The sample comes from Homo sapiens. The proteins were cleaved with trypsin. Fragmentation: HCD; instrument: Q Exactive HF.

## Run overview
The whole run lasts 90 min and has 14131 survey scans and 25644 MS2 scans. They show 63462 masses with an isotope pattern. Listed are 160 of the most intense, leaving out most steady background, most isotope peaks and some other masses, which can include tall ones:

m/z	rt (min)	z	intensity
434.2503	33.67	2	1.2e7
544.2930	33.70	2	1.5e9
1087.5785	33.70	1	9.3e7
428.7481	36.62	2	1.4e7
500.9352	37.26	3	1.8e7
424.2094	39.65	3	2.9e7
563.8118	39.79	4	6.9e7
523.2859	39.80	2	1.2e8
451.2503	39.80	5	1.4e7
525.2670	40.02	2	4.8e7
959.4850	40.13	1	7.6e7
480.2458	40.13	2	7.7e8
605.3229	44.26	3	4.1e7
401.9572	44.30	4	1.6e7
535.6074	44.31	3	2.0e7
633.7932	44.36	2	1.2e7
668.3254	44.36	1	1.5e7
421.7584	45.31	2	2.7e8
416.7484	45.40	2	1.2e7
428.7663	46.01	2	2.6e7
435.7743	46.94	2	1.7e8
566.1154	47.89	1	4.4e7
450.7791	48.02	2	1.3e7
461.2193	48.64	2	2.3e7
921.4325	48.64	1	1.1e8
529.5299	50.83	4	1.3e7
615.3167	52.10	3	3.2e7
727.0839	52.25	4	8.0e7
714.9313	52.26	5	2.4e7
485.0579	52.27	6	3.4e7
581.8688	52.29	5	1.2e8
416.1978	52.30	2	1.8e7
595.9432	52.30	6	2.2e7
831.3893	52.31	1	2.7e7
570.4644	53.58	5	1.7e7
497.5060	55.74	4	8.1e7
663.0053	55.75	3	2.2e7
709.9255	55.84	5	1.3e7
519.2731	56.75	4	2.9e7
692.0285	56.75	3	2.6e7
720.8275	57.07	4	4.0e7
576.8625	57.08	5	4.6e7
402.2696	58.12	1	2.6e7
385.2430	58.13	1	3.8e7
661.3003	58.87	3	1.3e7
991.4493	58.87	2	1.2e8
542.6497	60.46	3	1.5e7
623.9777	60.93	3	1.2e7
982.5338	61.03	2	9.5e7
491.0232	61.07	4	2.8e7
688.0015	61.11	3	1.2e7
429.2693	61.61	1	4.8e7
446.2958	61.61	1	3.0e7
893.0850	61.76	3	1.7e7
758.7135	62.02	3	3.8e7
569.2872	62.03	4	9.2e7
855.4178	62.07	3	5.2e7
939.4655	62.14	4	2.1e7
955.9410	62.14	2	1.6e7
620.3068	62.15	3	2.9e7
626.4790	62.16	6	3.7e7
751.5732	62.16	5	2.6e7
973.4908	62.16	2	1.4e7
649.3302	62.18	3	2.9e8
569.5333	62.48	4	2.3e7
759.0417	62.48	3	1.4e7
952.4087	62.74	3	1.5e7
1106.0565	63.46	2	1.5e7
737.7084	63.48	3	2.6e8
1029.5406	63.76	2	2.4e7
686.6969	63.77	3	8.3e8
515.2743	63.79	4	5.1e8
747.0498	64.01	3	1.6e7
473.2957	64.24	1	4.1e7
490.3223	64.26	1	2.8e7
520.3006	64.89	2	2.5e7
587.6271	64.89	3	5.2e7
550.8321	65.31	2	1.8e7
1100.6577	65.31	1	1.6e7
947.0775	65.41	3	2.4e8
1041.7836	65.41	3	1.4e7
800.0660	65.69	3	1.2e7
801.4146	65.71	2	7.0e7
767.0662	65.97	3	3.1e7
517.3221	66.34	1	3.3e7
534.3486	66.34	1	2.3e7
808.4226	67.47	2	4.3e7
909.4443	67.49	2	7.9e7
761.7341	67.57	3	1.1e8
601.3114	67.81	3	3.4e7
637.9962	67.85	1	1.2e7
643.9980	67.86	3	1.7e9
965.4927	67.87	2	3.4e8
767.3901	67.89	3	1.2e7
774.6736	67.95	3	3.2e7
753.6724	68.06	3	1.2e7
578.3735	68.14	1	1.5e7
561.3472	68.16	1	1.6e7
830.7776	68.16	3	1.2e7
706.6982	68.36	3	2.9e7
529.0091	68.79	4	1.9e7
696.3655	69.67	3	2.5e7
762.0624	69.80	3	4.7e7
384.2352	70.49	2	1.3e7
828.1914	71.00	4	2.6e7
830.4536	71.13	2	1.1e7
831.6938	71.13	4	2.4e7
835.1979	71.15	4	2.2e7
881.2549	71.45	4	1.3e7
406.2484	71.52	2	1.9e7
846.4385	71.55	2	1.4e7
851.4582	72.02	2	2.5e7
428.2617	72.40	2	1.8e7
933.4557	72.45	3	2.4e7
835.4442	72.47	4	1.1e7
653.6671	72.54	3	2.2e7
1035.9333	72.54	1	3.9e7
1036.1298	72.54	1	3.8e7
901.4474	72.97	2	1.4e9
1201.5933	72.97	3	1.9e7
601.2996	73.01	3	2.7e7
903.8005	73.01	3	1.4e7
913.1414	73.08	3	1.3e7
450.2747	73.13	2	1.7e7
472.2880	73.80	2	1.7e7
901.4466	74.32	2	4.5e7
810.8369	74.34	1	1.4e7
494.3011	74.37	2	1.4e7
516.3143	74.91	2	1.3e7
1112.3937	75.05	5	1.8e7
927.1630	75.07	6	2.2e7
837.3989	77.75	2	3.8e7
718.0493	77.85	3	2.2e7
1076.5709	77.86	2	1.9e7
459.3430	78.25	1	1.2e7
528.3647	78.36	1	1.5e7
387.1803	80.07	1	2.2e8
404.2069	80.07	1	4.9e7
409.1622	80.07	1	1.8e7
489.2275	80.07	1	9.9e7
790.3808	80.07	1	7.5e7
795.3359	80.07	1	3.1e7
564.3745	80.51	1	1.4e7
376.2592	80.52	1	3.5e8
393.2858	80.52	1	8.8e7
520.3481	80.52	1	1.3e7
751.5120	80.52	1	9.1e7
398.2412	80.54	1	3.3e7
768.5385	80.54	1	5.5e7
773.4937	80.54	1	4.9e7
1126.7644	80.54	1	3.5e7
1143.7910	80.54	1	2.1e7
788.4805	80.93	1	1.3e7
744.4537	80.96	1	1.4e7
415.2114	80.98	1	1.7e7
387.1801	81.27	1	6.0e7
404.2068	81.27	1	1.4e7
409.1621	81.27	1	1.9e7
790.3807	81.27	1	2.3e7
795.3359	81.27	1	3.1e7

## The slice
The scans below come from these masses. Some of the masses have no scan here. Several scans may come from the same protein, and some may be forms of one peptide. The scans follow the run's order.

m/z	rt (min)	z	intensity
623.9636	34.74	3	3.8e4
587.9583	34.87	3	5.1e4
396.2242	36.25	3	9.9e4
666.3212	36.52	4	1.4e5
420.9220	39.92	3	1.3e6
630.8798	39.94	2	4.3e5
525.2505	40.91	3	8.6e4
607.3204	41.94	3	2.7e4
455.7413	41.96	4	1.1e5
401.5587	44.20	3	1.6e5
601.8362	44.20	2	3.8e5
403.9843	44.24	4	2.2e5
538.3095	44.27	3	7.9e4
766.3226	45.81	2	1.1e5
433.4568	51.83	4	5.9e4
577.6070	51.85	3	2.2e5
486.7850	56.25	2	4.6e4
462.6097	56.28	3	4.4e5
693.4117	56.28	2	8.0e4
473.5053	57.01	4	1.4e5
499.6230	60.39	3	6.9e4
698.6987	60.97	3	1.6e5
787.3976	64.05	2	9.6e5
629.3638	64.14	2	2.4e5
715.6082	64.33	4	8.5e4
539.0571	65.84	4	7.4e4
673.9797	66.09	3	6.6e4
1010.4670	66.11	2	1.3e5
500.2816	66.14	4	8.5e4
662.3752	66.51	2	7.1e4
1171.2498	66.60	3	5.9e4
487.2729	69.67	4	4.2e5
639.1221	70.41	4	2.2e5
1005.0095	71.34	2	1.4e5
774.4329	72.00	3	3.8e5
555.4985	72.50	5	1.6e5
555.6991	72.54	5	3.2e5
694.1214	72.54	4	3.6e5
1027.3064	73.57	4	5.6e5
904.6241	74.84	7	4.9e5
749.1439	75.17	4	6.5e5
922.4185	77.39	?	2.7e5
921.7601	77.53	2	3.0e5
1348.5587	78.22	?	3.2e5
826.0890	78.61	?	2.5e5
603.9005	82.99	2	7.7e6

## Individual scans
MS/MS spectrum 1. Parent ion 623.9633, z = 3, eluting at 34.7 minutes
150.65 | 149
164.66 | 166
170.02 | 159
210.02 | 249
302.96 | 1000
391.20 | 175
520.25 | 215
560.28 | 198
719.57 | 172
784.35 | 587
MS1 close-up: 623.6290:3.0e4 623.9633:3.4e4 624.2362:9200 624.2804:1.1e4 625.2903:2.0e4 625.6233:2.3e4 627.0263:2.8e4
Leading candidate: SRSQTPNNTVTYESER at M+1 (prob. 60%) or something unlisted (prob. 40%)
Identified fragments: 391.20 -> y3, 784.35 -> y6, 560.28 -> b5

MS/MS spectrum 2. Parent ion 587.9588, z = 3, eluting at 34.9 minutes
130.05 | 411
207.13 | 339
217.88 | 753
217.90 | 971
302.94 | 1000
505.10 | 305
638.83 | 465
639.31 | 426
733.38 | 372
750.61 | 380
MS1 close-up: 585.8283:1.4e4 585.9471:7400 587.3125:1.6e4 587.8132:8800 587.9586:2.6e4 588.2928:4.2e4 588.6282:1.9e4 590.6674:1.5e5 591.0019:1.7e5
Leading candidate: (+42.01)-SENLDKSNVNEAGKSK (prob. 55%) or something unlisted (prob. 45%)
Identified fragments: 733.38 -> y7, 638.83 -> y12 2+, 130.05 -> b1

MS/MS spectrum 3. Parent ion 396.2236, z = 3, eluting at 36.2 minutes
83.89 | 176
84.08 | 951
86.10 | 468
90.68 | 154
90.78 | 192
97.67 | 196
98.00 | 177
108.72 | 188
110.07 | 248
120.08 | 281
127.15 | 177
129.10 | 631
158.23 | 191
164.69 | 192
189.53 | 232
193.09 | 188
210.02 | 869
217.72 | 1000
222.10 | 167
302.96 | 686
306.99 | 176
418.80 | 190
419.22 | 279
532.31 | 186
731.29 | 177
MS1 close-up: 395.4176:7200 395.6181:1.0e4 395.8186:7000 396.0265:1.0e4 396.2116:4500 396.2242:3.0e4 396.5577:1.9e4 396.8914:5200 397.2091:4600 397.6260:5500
Leading candidate: KFLEHLSGAGK (prob. 60%) or something unlisted (prob. 40%)
Identified fragments: 419.22 -> y5, 532.31 -> y6, 129.10 -> y1-H2O, 84.08 -> Imm-K-NH3, 86.10 -> Imm-L/I, 110.07 -> Imm-H, 120.08 -> Imm-F

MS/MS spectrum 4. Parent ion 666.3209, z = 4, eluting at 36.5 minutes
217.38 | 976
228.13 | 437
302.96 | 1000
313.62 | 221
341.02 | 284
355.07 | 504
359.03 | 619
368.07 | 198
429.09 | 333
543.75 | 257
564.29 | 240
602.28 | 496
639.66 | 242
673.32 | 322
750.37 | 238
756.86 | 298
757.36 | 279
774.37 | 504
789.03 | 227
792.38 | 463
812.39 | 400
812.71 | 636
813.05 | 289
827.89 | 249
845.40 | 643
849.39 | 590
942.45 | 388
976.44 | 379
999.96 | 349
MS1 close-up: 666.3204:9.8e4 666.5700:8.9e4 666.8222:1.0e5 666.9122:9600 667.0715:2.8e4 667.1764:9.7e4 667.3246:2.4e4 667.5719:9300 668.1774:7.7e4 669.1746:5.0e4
Leading candidate: VQADIHDTQAAAADEHRTGSTQSPR (prob. 90%)
Identified fragments: 756.86 -> y14 2+, 792.38 -> y15 2+, 827.89 -> y16 2+, 942.45 -> y18 2+, 999.96 -> y19 2+, 750.37 -> y21 3+, 812.39 -> y23 3+, 228.13 -> b2, 602.28 -> b12-H2O 2+

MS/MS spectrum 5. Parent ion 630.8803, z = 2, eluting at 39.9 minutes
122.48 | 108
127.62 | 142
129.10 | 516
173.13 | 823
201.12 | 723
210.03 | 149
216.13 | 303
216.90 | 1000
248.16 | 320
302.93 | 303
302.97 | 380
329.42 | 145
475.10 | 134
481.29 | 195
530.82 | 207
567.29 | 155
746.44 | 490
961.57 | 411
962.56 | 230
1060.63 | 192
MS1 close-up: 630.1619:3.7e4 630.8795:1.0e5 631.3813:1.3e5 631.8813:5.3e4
Leading candidate: SLVSKGTLVQTK (prob. 90%)
Identified fragments: 248.16 -> y2, 746.44 -> y7, 961.57 -> y9, 481.29 -> y9 2+, 530.82 -> y10 2+, 201.12 -> b2, 129.10 -> y1-H2O, 173.13 -> a2, 216.13 -> internal-SK

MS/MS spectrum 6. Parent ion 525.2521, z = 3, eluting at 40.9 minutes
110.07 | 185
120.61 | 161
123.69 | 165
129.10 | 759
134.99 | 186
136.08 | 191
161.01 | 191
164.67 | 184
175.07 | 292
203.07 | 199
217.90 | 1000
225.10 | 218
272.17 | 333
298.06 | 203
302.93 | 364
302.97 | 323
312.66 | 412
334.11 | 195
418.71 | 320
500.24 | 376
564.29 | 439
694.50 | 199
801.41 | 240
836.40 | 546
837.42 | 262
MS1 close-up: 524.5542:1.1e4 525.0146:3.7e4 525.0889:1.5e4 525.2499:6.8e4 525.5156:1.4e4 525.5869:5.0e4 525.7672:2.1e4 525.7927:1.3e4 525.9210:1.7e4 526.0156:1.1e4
Leading candidate: DSMLKYPDSHQPR (prob. 99%)
Identified fragments: 272.17 -> y2, 312.66 -> y5 2+, 836.40 -> y7, 418.71 -> y7 2+, 500.24 -> y8 2+, 564.29 -> y9 2+, 203.07 -> b2, 334.11 -> b3, 175.07 -> a2, 225.10 -> internal-SH, 110.07 -> Imm-H, 136.08 -> Imm-Y

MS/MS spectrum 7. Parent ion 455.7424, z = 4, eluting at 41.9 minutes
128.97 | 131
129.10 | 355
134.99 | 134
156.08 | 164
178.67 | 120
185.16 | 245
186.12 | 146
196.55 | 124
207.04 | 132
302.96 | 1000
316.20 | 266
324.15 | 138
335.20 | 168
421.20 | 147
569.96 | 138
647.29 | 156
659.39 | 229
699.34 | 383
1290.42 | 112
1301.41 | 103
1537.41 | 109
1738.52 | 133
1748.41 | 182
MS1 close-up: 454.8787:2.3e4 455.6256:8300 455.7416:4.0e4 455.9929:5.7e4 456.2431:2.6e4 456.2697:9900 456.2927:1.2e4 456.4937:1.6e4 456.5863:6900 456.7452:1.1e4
Leading candidate: ILREFLGKSEPEHQH (prob. 90%)
Identified fragments: 156.08 -> y1, 421.20 -> y3, 647.29 -> y5, 324.15 -> y5 2+, 659.39 -> b5

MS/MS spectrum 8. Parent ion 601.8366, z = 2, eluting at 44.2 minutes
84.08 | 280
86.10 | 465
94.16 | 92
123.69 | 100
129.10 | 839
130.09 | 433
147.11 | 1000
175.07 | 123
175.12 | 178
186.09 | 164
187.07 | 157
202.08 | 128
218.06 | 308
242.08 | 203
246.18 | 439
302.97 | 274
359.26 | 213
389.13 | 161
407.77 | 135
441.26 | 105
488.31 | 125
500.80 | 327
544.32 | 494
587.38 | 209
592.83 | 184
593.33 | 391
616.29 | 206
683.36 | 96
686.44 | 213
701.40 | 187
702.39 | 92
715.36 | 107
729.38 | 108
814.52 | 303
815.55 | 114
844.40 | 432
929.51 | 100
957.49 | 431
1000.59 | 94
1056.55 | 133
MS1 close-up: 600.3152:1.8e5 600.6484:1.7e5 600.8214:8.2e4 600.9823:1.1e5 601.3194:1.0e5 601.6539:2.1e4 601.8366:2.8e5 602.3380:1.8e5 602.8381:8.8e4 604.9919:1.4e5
Leading candidate: DSGEKVVEIVK (prob. 99%)
Identified fragments: 147.11 -> y1, 246.18 -> y2, 359.26 -> y3, 488.31 -> y4, 587.38 -> y5, 686.44 -> y6, 407.77 -> y7 2+, 1000.59 -> y9, 500.80 -> y9 2+, 544.32 -> y10 2+, 389.13 -> b4, 616.29 -> b6, 715.36 -> b7, 844.40 -> b8, 957.49 -> b9, 1056.55 -> b10, 129.10 -> y1-H2O, 130.09 -> y1-NH3, 242.08 -> b3-H2O, 175.07 -> a2, 592.83 -> p-H2O 2+, 593.33 -> p-NH3 2+, 187.07 -> internal-GE, 84.08 -> Imm-K-NH3, 86.10 -> Imm-L/I

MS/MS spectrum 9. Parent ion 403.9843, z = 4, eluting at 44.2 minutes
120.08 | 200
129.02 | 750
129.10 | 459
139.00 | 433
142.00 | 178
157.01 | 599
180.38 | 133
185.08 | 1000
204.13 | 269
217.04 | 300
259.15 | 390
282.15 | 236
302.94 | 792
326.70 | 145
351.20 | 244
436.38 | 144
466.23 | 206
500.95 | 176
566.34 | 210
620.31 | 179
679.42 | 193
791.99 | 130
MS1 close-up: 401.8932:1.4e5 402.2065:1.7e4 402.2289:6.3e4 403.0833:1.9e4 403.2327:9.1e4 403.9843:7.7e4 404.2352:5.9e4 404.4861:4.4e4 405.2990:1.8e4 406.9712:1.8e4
Leading candidate: LQRAPLKSVGPDFGK (prob. 99%)
Identified fragments: 204.13 -> y2, 351.20 -> y3, 466.23 -> y4, 282.15 -> y5 2+, 620.31 -> y6, 566.34 -> b5, 129.10 -> y1-H2O, 120.08 -> Imm-F

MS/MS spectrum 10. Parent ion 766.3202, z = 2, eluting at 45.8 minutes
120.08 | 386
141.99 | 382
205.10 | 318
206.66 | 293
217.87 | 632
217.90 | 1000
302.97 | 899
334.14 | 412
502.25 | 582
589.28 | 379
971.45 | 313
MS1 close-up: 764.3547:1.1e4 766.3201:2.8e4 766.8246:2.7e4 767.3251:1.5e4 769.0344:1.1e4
Leading candidate: FGEYNSNMSPEEK (prob. 90%)
Identified fragments: 502.25 -> y4, 589.28 -> y5, 205.10 -> b2, 334.14 -> b3, 120.08 -> Imm-F

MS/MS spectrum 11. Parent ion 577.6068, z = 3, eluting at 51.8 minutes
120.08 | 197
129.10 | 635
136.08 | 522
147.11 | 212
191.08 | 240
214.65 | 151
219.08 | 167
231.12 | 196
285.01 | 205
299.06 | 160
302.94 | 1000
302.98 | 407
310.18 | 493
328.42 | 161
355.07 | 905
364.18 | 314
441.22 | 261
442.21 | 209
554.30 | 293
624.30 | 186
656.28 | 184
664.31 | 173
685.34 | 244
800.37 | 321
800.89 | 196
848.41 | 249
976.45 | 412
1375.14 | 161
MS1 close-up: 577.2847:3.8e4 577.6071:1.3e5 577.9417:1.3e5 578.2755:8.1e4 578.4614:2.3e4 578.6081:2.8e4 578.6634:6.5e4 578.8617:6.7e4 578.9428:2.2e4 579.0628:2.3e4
Leading candidate: MSGKHDVGAYMLMYK (prob. 99%)
Identified fragments: 147.11 -> y1, 310.18 -> y2, 441.22 -> y3, 554.30 -> y4, 685.34 -> y5, 848.41 -> y6, 976.45 -> y8, 664.31 -> y11 2+, 800.37 -> y14 2+, 219.08 -> b2, 656.28 -> b6, 442.21 -> b9 2+, 129.10 -> y1-H2O, 191.08 -> a2, 136.08 -> Imm-Y

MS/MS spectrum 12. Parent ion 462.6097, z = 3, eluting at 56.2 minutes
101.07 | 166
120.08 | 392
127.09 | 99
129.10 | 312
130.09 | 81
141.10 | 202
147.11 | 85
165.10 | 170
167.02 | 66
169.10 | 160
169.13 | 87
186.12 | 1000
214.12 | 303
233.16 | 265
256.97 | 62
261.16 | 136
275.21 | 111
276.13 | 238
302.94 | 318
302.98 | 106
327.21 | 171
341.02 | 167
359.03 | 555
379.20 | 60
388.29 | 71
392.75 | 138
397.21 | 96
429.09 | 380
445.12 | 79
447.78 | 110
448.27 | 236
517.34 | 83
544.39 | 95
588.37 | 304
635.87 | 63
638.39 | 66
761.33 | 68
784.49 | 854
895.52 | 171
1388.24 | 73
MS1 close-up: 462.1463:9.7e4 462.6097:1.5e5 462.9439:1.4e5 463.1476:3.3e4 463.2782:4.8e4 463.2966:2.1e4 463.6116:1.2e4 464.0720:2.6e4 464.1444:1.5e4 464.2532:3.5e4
Leading candidate: NVIFQPVAELKK (prob. 99%)
Identified fragments: 147.11 -> y1, 275.21 -> y2, 388.29 -> y3, 517.34 -> y4, 588.37 -> y5, 784.49 -> y7, 392.75 -> y7 2+, 214.12 -> b2, 327.21 -> b3, 129.10 -> y1-H2O, 130.09 -> y1-NH3, 895.52 -> y8-NH3, 447.78 -> y8-H2O 2+, 448.27 -> y8-NH3 2+, 186.12 -> a2, 233.16 -> internal-IF-CO, 261.16 -> internal-IF, 276.13 -> internal-FQ, 397.21 -> internal-PVAE, 638.39 -> internal-PVAELK, 101.07 -> Imm-Q, 120.08 -> Imm-F

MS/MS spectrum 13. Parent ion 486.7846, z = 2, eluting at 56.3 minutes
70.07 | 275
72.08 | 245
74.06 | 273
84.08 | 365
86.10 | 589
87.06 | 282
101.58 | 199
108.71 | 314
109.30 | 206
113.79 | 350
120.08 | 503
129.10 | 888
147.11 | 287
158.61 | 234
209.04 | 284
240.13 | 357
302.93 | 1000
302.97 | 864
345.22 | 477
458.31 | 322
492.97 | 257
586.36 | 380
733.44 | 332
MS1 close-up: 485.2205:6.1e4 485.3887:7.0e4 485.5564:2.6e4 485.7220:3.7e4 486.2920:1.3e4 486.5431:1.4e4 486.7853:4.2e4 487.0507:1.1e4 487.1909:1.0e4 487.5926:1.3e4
Leading candidate: (-17.03)-QKFQILGR (prob. 99%)
Identified fragments: 345.22 -> y3, 458.31 -> y4, 586.36 -> y5, 733.44 -> y6, 240.13 -> b2, 84.08 -> Imm-K-NH3, 86.10 -> Imm-L/I, 120.08 -> Imm-F

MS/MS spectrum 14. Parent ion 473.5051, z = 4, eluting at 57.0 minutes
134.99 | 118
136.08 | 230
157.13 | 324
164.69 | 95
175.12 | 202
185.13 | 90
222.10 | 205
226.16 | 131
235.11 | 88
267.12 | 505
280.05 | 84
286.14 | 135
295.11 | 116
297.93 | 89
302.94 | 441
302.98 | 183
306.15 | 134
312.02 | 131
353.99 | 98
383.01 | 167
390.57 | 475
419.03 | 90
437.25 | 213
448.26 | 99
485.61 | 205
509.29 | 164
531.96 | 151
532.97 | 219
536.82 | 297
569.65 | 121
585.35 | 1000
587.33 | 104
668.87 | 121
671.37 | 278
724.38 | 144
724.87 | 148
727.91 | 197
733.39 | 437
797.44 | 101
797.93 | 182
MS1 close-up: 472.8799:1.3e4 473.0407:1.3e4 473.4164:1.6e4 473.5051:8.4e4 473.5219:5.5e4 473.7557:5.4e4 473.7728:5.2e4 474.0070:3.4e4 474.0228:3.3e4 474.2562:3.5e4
Leading candidate: MYAALGDPKAPGLGAFRR (prob. 99%)
Identified fragments: 175.12 -> y1, 437.25 -> y8 2+, 536.82 -> y10 2+, 585.35 -> y11 2+, 390.57 -> y11 3+, 671.37 -> y13 2+, 727.91 -> y14 2+, 485.61 -> y14 3+, 509.29 -> y15 3+, 532.97 -> y16 3+, 295.11 -> b2, 267.12 -> a2, 157.13 -> internal-AL-CO, 185.13 -> internal-AL, 226.16 -> internal-PK, 235.11 -> internal-YA, 286.14 -> internal-LGD, 306.15 -> internal-YAA, 136.08 -> Imm-Y

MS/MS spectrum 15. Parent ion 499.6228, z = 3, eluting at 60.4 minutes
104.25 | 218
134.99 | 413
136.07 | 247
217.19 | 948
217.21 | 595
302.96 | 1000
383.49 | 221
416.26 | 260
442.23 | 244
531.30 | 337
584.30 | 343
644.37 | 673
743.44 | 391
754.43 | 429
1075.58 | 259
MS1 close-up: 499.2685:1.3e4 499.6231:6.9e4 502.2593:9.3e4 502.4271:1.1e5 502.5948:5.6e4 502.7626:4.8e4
Leading candidate: LGRLDQAVLDLQR (prob. 90%)
Identified fragments: 416.26 -> y3, 531.30 -> y4, 644.37 -> y5, 743.44 -> y6, 754.43 -> b7

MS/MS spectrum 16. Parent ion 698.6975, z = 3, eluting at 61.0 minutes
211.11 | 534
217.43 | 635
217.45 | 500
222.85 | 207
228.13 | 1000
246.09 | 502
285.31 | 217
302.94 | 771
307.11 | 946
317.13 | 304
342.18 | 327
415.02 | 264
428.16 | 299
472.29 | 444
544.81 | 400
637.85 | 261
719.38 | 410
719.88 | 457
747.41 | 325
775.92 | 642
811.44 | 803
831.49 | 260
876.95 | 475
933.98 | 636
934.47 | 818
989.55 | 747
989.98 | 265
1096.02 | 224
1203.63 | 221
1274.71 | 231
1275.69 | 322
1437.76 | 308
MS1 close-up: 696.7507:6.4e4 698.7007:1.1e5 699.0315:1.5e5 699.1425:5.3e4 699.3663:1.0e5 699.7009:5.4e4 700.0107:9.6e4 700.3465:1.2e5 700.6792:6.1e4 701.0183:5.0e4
Leading candidate: VQNMALYADVGGKQFPVTR (prob. 99%)
Identified fragments: 472.29 -> y4, 747.41 -> y6, 989.55 -> y9, 544.81 -> y10 2+, 1203.63 -> y11, 1274.71 -> y12, 637.85 -> y12 2+, 1437.76 -> y13, 719.38 -> y13 2+, 775.92 -> y14 2+, 811.44 -> y15 2+, 876.95 -> y16 2+, 933.98 -> y17 2+, 228.13 -> b2, 342.18 -> b3, 211.11 -> b2-NH3, 246.09 -> internal-NM, 317.13 -> internal-NMA, 719.88 -> y13 2+ iso1, 934.47 -> y17 2+ iso1

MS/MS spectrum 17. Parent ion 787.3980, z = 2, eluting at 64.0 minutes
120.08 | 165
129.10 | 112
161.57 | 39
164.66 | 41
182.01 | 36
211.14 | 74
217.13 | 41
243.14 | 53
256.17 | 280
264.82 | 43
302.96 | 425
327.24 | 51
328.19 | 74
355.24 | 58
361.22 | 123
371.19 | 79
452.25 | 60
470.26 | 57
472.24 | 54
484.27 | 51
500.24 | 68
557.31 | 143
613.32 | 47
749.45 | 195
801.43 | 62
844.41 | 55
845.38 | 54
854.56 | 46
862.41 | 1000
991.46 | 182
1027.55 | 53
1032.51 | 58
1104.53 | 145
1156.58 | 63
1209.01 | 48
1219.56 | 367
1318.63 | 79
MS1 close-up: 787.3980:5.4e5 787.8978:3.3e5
Leading candidate: AALVDLEPGTMDSVR (prob. 90%)
Identified fragments: 361.22 -> y3, 862.41 -> y8, 991.46 -> y9, 1104.53 -> y10, 1219.56 -> y11, 1318.63 -> y12, 256.17 -> b3, 355.24 -> b4, 470.26 -> b5, 844.41 -> y8-H2O, 845.38 -> y8-NH3, 452.25 -> b5-H2O, 327.24 -> a4, 243.14 -> internal-LE, 328.19 -> internal-LVD

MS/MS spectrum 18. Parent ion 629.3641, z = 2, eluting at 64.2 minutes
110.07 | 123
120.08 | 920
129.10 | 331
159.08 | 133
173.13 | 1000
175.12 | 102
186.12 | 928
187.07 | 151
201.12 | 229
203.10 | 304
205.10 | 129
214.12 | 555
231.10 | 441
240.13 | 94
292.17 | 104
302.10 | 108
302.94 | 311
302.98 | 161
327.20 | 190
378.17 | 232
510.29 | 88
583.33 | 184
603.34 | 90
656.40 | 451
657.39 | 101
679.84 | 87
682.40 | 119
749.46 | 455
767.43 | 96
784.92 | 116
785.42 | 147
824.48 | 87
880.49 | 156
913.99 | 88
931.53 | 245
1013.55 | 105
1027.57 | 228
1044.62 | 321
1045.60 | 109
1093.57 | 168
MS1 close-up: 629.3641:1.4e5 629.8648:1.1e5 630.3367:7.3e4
Relative to scan 12, this peptide measures about 128.09 Da lighter. Shared peaks include that scan's b2 and b3. Moved by the same mass: scan 12's y7 to 656.40 (y6 here).
Leading candidate: NVIFQPVAELK (prob. 65%) or something unlisted (prob. 35%)
Identified fragments: 656.40 -> y6, 931.53 -> y8, 1044.62 -> y9, 214.12 -> b2, 327.20 -> b3, 129.10 -> y1-H2O, 767.43 -> y7-NH3, 186.12 -> a2, 510.29 -> internal-PVAEL, 120.08 -> Imm-F
Probably mixed in: SIFGEDALANVSIEKPIHQGPDAAVTGHIR (5+), giving 175.12 -> y1, 201.12 -> b2, 583.33 -> y5, 682.40 -> y6, 824.48 -> y8, 1093.57 -> y11

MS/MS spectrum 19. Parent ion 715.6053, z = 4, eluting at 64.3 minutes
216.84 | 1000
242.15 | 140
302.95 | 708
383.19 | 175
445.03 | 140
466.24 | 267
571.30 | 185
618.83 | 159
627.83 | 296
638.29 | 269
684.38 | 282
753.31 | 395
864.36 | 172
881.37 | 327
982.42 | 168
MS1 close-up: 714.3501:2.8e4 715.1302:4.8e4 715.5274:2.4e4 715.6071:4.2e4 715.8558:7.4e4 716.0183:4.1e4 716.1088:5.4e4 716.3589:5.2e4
Leading candidate: EKEVVVRADDLLPLGDQTQDGDFGSR (prob. 90%)
Identified fragments: 466.24 -> y4, 638.29 -> y6, 753.31 -> y7, 881.37 -> y8, 982.42 -> y9, 571.30 -> b10 2+, 627.83 -> b11 2+, 684.38 -> b12 2+, 618.83 -> b11-H2O 2+

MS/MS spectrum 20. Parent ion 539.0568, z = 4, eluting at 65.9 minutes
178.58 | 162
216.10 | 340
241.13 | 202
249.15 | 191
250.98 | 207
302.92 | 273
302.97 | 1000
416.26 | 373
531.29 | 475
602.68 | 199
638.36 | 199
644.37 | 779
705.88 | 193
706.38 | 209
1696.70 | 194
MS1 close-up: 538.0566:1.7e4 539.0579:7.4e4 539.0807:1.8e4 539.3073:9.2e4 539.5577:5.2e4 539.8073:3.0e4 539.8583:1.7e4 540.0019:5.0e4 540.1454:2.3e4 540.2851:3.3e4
Against scan 15, the neutral mass is about 656.35 Da heavier. Shared peaks include that scan's y3, y4 and y5.
Leading candidate: SQALEKLGRLDQAVLDLQR (prob. 90%)
Identified fragments: 416.26 -> y3, 531.29 -> y4, 644.37 -> y5, 216.10 -> b2

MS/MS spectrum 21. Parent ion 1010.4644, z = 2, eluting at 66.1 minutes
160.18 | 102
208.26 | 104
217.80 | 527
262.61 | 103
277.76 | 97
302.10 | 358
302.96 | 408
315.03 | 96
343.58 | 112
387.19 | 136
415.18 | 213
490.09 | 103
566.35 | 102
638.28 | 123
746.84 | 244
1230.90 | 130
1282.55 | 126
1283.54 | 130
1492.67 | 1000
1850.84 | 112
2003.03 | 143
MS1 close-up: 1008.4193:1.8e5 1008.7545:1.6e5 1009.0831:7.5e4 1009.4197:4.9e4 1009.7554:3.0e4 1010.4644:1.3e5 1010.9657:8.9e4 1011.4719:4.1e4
Leading candidate: ADDLLPLGDQTQDGDFGSR (prob. 90%)
Identified fragments: 638.28 -> y6, 1282.55 -> y12, 1492.67 -> y14, 746.84 -> y14 2+, 302.10 -> b3, 415.18 -> b4, 387.19 -> a4

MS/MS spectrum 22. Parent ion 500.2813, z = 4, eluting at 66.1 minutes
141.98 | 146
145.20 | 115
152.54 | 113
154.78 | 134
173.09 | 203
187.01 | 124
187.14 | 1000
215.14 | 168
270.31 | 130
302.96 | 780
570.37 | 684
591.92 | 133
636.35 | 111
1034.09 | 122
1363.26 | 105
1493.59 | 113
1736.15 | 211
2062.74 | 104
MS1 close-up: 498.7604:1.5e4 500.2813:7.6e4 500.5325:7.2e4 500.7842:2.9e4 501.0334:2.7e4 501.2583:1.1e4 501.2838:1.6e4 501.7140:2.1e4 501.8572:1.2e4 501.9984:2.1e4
Leading candidate: TLAEIAKVELDNMPLRGK (prob. 60%) or something unlisted (prob. 40%)
Identified fragments: 570.37 -> y5, 636.35 -> y11 2+, 215.14 -> b2, 187.14 -> a2

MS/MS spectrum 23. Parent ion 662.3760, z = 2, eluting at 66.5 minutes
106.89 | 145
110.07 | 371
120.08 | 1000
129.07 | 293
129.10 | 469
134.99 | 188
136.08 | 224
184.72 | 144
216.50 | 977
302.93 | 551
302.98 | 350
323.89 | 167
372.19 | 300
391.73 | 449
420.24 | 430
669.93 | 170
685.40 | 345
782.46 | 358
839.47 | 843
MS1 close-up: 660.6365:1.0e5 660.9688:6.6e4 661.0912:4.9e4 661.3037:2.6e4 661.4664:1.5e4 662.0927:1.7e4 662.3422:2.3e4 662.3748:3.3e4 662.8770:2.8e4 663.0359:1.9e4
Leading candidate: (-17.03)-QIFIGPPDIKGR (prob. 90%)
Identified fragments: 685.40 -> y6, 782.46 -> y7, 391.73 -> y7 2+, 839.47 -> y8, 420.24 -> y8 2+, 372.19 -> b3, 120.08 -> Imm-F

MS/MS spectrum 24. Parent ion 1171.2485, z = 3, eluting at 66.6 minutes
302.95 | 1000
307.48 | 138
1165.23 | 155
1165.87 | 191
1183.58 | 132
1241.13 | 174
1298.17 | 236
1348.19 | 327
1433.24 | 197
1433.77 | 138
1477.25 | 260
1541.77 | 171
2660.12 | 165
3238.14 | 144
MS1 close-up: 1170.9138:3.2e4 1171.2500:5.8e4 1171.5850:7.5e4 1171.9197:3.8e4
Leading candidate: QTAEESGITNSASSTLLSEYNVTN(+0.98)NSVALRTPR (prob. 15%) or QTAEESGITNSASSTLLSEYN(+0.98)VTNNSVALRTPR (prob. 15%) or QTAEESGITNSASSTLLSEYNVTNN(+0.98)SVALRTPR (prob. 15%) or something unlisted (prob. 55%)
These differ only in where the modification sits.
Identified fragments for the first candidate: 1241.13 -> y23 2+, 1298.17 -> y24 2+, 1477.25 -> y28 2+, 1541.77 -> y29 2+, 1165.23 -> p-H2O 3+

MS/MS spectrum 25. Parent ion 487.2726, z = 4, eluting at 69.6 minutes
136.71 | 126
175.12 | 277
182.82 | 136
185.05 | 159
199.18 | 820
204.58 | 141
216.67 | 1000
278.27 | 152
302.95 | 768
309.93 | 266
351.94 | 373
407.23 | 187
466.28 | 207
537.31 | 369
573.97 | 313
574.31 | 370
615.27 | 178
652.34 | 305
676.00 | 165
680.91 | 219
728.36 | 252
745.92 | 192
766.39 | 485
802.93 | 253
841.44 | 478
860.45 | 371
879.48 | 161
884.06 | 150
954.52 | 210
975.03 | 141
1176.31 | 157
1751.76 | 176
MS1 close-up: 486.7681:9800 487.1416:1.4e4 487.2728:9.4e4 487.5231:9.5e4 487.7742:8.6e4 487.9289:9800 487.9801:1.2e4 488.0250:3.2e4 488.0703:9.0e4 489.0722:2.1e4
Leading candidate: LIDDEVRILINDAYKR (prob. 99%)
Identified fragments: 175.12 -> y1, 466.28 -> y3, 537.31 -> y4, 652.34 -> y5, 766.39 -> y6, 879.48 -> y7, 680.91 -> y11 2+, 802.93 -> y13 2+, 860.45 -> y14 2+, 573.97 -> y14 3+, 841.44 -> b7, 954.52 -> b8, 199.18 -> a2, 574.31 -> y14 3+ iso1

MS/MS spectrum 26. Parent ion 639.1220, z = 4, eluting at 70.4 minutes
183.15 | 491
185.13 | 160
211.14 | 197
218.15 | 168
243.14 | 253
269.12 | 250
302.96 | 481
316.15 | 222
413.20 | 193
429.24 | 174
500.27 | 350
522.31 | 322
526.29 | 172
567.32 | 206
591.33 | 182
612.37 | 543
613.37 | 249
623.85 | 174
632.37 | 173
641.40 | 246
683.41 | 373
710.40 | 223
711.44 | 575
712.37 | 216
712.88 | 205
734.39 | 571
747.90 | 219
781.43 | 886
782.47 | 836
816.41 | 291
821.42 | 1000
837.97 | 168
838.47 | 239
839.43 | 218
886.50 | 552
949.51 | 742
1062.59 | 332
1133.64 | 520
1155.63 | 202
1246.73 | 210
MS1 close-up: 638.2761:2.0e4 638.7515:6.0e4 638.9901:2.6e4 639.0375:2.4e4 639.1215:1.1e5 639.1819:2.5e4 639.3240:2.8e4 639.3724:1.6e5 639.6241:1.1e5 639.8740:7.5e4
Leading candidate: VAAKLEVAPISDIIAIKSPDTFVR (prob. 99%)
Identified fragments: 522.31 -> y4, 734.39 -> y6, 821.42 -> y7, 949.51 -> y8, 1062.59 -> y9, 1133.64 -> y10, 567.32 -> y10 2+, 1246.73 -> y11, 623.85 -> y11 2+, 781.43 -> y14 2+, 837.97 -> y15 2+, 886.50 -> y16 2+, 591.33 -> y16 3+, 612.37 -> b6, 711.44 -> b7, 782.47 -> b8, 183.15 -> internal-PI-CO, 185.13 -> internal-IA, 211.14 -> internal-PI, 243.14 -> internal-LE, 316.15 -> internal-ISD, 413.20 -> internal-PISD, 429.24 -> internal-ISDI, 526.29 -> internal-PISDI, 838.47 -> y15 2+ iso1

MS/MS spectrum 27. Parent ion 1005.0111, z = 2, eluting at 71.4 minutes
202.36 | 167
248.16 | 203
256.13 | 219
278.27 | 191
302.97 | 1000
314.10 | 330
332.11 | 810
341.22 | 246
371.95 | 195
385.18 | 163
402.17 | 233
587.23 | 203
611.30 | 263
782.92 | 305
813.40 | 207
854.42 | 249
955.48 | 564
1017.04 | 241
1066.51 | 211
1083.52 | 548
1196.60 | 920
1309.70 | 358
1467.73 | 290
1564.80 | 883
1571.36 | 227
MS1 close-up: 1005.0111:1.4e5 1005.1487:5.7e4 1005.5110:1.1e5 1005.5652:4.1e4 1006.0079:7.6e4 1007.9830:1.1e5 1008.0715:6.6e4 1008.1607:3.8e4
Leading candidate: ESDLPSAILQTSGVSEFTK (prob. 99%)
Identified fragments: 248.16 -> y2, 611.30 -> y5, 854.42 -> y8, 955.48 -> y9, 1083.52 -> y10, 1196.60 -> y11, 1309.70 -> y12, 1564.80 -> y15, 782.92 -> y15 2+, 332.11 -> b3, 813.40 -> b8, 1066.51 -> y10-NH3, 314.10 -> b3-H2O, 1467.73 -> b15-H2O, 256.13 -> internal-PSA

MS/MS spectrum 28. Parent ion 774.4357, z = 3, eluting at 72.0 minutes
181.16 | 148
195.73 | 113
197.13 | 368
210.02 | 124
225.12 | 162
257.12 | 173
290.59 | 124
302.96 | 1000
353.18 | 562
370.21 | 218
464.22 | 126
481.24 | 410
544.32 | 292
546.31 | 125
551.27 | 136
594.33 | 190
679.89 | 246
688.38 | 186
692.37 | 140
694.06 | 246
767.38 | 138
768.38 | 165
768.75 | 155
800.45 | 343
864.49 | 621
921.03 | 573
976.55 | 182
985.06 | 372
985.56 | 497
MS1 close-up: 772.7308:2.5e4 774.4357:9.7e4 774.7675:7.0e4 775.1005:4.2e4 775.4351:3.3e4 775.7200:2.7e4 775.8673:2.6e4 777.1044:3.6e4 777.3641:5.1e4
Leading candidate: (-17.03)-QLQQLQQLRDSGEKVVEIVK (prob. 90%)
Identified fragments: 544.32 -> y10 2+, 679.89 -> y12 2+, 800.45 -> y14 2+, 864.49 -> y15 2+, 921.03 -> y16 2+, 985.06 -> y17 2+, 225.12 -> b2, 353.18 -> b3, 481.24 -> b4, 594.33 -> b5, 976.55 -> y17-NH3 2+, 464.22 -> b4-NH3, 197.13 -> a2, 768.75 -> p-NH3 3+, 257.12 -> internal-QQ, 370.21 -> internal-LQQ, 985.56 -> y17 2+ iso1

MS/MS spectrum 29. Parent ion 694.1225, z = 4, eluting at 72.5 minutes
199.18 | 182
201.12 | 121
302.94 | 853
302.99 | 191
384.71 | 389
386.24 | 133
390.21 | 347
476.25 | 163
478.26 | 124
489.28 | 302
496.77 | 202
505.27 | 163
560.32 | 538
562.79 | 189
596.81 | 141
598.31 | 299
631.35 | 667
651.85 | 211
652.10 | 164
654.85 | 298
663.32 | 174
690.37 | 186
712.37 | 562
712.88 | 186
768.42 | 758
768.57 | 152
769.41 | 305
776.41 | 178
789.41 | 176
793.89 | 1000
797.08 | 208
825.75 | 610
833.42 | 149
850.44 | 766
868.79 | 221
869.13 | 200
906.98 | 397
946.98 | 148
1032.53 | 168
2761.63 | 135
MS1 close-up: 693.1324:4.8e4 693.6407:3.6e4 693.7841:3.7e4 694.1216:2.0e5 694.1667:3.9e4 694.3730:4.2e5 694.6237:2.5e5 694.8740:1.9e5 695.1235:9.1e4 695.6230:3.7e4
Leading candidate: GLKSGENFKLLYDLADQLHAAVGASR (prob. 99%)
Identified fragments: 390.21 -> y4, 489.28 -> y5, 560.32 -> y6, 631.35 -> y7, 768.42 -> y8, 384.71 -> y8 2+, 505.27 -> y10 2+, 562.79 -> y11 2+, 598.31 -> y12 2+, 654.85 -> y13 2+, 712.37 -> y14 2+, 793.89 -> y15 2+, 850.44 -> y16 2+, 906.98 -> y17 2+, 825.75 -> y23 3+, 386.24 -> b4, 833.42 -> b8, 946.98 -> b17 2+, 496.77 -> y10-NH3 2+

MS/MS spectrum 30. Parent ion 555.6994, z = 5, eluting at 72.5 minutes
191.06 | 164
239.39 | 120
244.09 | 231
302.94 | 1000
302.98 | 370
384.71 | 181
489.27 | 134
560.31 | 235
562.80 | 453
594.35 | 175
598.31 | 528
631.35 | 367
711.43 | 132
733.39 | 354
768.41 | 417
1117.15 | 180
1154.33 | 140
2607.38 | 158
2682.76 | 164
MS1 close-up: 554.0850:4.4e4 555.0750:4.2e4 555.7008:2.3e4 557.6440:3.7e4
Leading candidate: GLKSGENFKLLYDLADQLHAAVGASR at M+1 (prob. 90%)
Identified fragments: 489.27 -> y5, 560.31 -> y6, 631.35 -> y7, 768.41 -> y8, 384.71 -> y8 2+, 562.80 -> y11 2+, 598.31 -> y12 2+, 594.35 -> b11 2+, 733.39 -> b13 2+, 244.09 -> internal-EN

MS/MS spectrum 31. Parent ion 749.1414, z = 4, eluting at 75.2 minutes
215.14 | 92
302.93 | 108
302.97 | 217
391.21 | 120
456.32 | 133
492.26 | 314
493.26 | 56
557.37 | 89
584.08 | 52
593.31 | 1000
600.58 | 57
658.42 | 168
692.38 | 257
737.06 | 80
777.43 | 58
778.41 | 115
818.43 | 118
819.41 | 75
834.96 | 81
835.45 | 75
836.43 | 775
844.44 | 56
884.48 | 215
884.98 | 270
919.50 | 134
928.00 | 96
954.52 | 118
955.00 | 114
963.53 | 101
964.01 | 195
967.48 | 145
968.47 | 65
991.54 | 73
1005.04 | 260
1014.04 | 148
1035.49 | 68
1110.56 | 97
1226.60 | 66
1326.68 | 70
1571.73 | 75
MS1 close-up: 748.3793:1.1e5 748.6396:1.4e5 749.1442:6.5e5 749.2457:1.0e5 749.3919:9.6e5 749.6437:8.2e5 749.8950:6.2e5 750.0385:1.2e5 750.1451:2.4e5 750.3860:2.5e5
Leading candidate: TLKLTTPTYGDLNHLVSATM(+15.99)SGVTTSLR (prob. 90%)
Identified fragments: 967.48 -> y9, 1226.60 -> y12, 215.14 -> b2, 456.32 -> b4, 557.37 -> b5, 658.42 -> b6, 778.41 -> b14 2+, 834.96 -> b15 2+, 884.48 -> b16 2+, 928.00 -> b17 2+, 963.53 -> b18 2+, 1014.04 -> b19 2+, 836.43 -> y16-H2O 2+, 919.50 -> b17-NH3 2+, 954.52 -> b18-H2O 2+, 955.00 -> b18-NH3 2+, 1005.04 -> b19-H2O 2+, 884.98 -> b16 2+ iso1

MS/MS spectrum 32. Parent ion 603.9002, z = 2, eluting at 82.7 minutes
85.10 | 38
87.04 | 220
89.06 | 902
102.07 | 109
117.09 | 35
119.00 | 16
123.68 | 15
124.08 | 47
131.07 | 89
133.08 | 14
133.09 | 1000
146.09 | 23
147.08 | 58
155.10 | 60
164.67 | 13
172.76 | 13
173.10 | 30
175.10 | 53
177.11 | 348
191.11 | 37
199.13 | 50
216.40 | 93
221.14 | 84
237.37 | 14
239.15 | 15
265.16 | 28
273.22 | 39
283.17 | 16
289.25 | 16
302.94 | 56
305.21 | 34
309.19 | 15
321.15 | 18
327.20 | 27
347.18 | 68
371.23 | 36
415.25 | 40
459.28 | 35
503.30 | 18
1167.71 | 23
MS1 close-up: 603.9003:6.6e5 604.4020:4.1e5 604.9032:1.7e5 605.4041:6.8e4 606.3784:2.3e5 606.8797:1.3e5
Leading candidate: no peptide assigned

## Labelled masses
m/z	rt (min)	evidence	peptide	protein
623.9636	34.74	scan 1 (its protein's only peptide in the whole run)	SRSQTPNNTVTYESER at M+1 (uncertain)	RLIM, if the peptide is right (rests on one peptide)
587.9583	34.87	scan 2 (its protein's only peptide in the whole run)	(+42.01)-SENLDKSNVNEAGKSK (uncertain)	TCP11L1, if the peptide is right (rests on one peptide)
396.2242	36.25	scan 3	KFLEHLSGAGK (uncertain)	PFKP, if the peptide is right
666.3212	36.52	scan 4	VQADIHDTQAAAADEHRTGSTQSPR	TAB3
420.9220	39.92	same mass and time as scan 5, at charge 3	SLVSKGTLVQTK	H1-2 (or a close relative)
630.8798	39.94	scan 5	SLVSKGTLVQTK	H1-2 (or a close relative)
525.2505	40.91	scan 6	DSMLKYPDSHQPR	HAX1
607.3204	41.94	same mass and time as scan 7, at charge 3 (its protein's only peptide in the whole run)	ILREFLGKSEPEHQH	ABHD12 (rests on one peptide)
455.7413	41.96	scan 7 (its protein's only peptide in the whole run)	ILREFLGKSEPEHQH	ABHD12 (rests on one peptide)
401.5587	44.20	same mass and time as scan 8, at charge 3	DSGEKVVEIVK	SART1
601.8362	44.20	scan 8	DSGEKVVEIVK	SART1
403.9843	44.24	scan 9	LQRAPLKSVGPDFGK	PRKDC
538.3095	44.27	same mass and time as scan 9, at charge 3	LQRAPLKSVGPDFGK	PRKDC
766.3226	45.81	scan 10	FGEYNSNMSPEEK	NOP14
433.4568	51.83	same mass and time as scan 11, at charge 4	MSGKHDVGAYMLMYK	PRKDC
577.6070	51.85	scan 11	MSGKHDVGAYMLMYK	PRKDC
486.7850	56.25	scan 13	(-17.03)-QKFQILGR	NOP14
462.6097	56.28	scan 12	NVIFQPVAELKK	PFKP
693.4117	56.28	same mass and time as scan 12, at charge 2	NVIFQPVAELKK	PFKP
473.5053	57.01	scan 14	MYAALGDPKAPGLGAFRR	PRKDC
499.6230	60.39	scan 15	LGRLDQAVLDLQR	UNC45A
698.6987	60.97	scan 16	VQNMALYADVGGKQFPVTR	SSR4
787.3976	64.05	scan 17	AALVDLEPGTMDSVR	TUBB6
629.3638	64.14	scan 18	NVIFQPVAELK (uncertain)	PFKP, if the peptide is right
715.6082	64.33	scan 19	EKEVVVRADDLLPLGDQTQDGDFGSR	SART1
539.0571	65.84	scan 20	SQALEKLGRLDQAVLDLQR	UNC45A
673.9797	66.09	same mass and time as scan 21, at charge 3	ADDLLPLGDQTQDGDFGSR	SART1
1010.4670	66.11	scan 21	ADDLLPLGDQTQDGDFGSR	SART1
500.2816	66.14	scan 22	TLAEIAKVELDNMPLRGK (uncertain)	NONO, if the peptide is right
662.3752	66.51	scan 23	(-17.03)-QIFIGPPDIKGR	AFG3L2
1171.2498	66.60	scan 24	QTAEESGITNSASSTLLSEYNVTN(+0.98)NSVALRTPR (only a guess)	CDC5L, if the peptide is right
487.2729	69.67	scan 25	LIDDEVRILINDAYKR	AFG3L2
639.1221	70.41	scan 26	VAAKLEVAPISDIIAIKSPDTFVR	ETFA
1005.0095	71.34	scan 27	ESDLPSAILQTSGVSEFTK	CDC5L
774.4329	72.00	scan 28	(-17.03)-QLQQLQQLRDSGEKVVEIVK	SART1
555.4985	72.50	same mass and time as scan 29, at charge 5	GLKSGENFKLLYDLADQLHAAVGASR	ETFA
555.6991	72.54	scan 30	GLKSGENFKLLYDLADQLHAAVGASR at M+1	ETFA
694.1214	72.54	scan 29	GLKSGENFKLLYDLADQLHAAVGASR	ETFA
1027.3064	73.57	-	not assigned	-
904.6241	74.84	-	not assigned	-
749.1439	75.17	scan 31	TLKLTTPTYGDLNHLVSATM(+15.99)SGVTTSLR	TUBB6
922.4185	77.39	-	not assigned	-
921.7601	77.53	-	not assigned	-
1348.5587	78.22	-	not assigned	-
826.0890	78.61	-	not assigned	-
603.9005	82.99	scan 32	likely an ethoxylated polymer, in a series with steps of C2H4O	-

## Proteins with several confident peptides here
- Scans 8, 19, 21 and 28: 4 peptides of U4/U6.U5 tri-snRNP-associated protein 1 (SART1, O43290). These scans cover residues 413-438 and 511-530 of its 800 residues.
- Scans 9, 11 and 14: 3 peptides of DNA-dependent protein kinase catalytic subunit (PRKDC, P78527). These scans cover residues 2688-2702, 3613-3630 and 3846-3860 of its 4128 residues.
- Scans 10 and 13: 2 peptides of Nucleolar protein 14 (NOP14, P78316). These scans cover residues 39-46 and 88-100 of its 857 residues.
- Scans 15 and 20: 2 peptides of Protein unc-45 homolog A (UNC45A, Q9H3U1). These scans cover residues 99-117 of its 944 residues.
- Scans 17 and 31: 2 peptides of Tubulin beta-6 chain (TUBB6, Q9BUF5). These scans cover residues 63-77 and 214-241 of its 446 residues.
- Scans 23 and 25: 2 peptides of Mitochondrial inner membrane m-AAA protease component AFG3L2 (AFG3L2, Q9Y4W6). These scans cover residues 472-483 and 696-711 of its 797 residues.
- Scans 26, 29 and 30: 2 peptides of Electron transfer flavoprotein subunit alpha, mitochondrial (ETFA, P13804). These scans cover residues 123-146 and 224-249 of its 333 residues.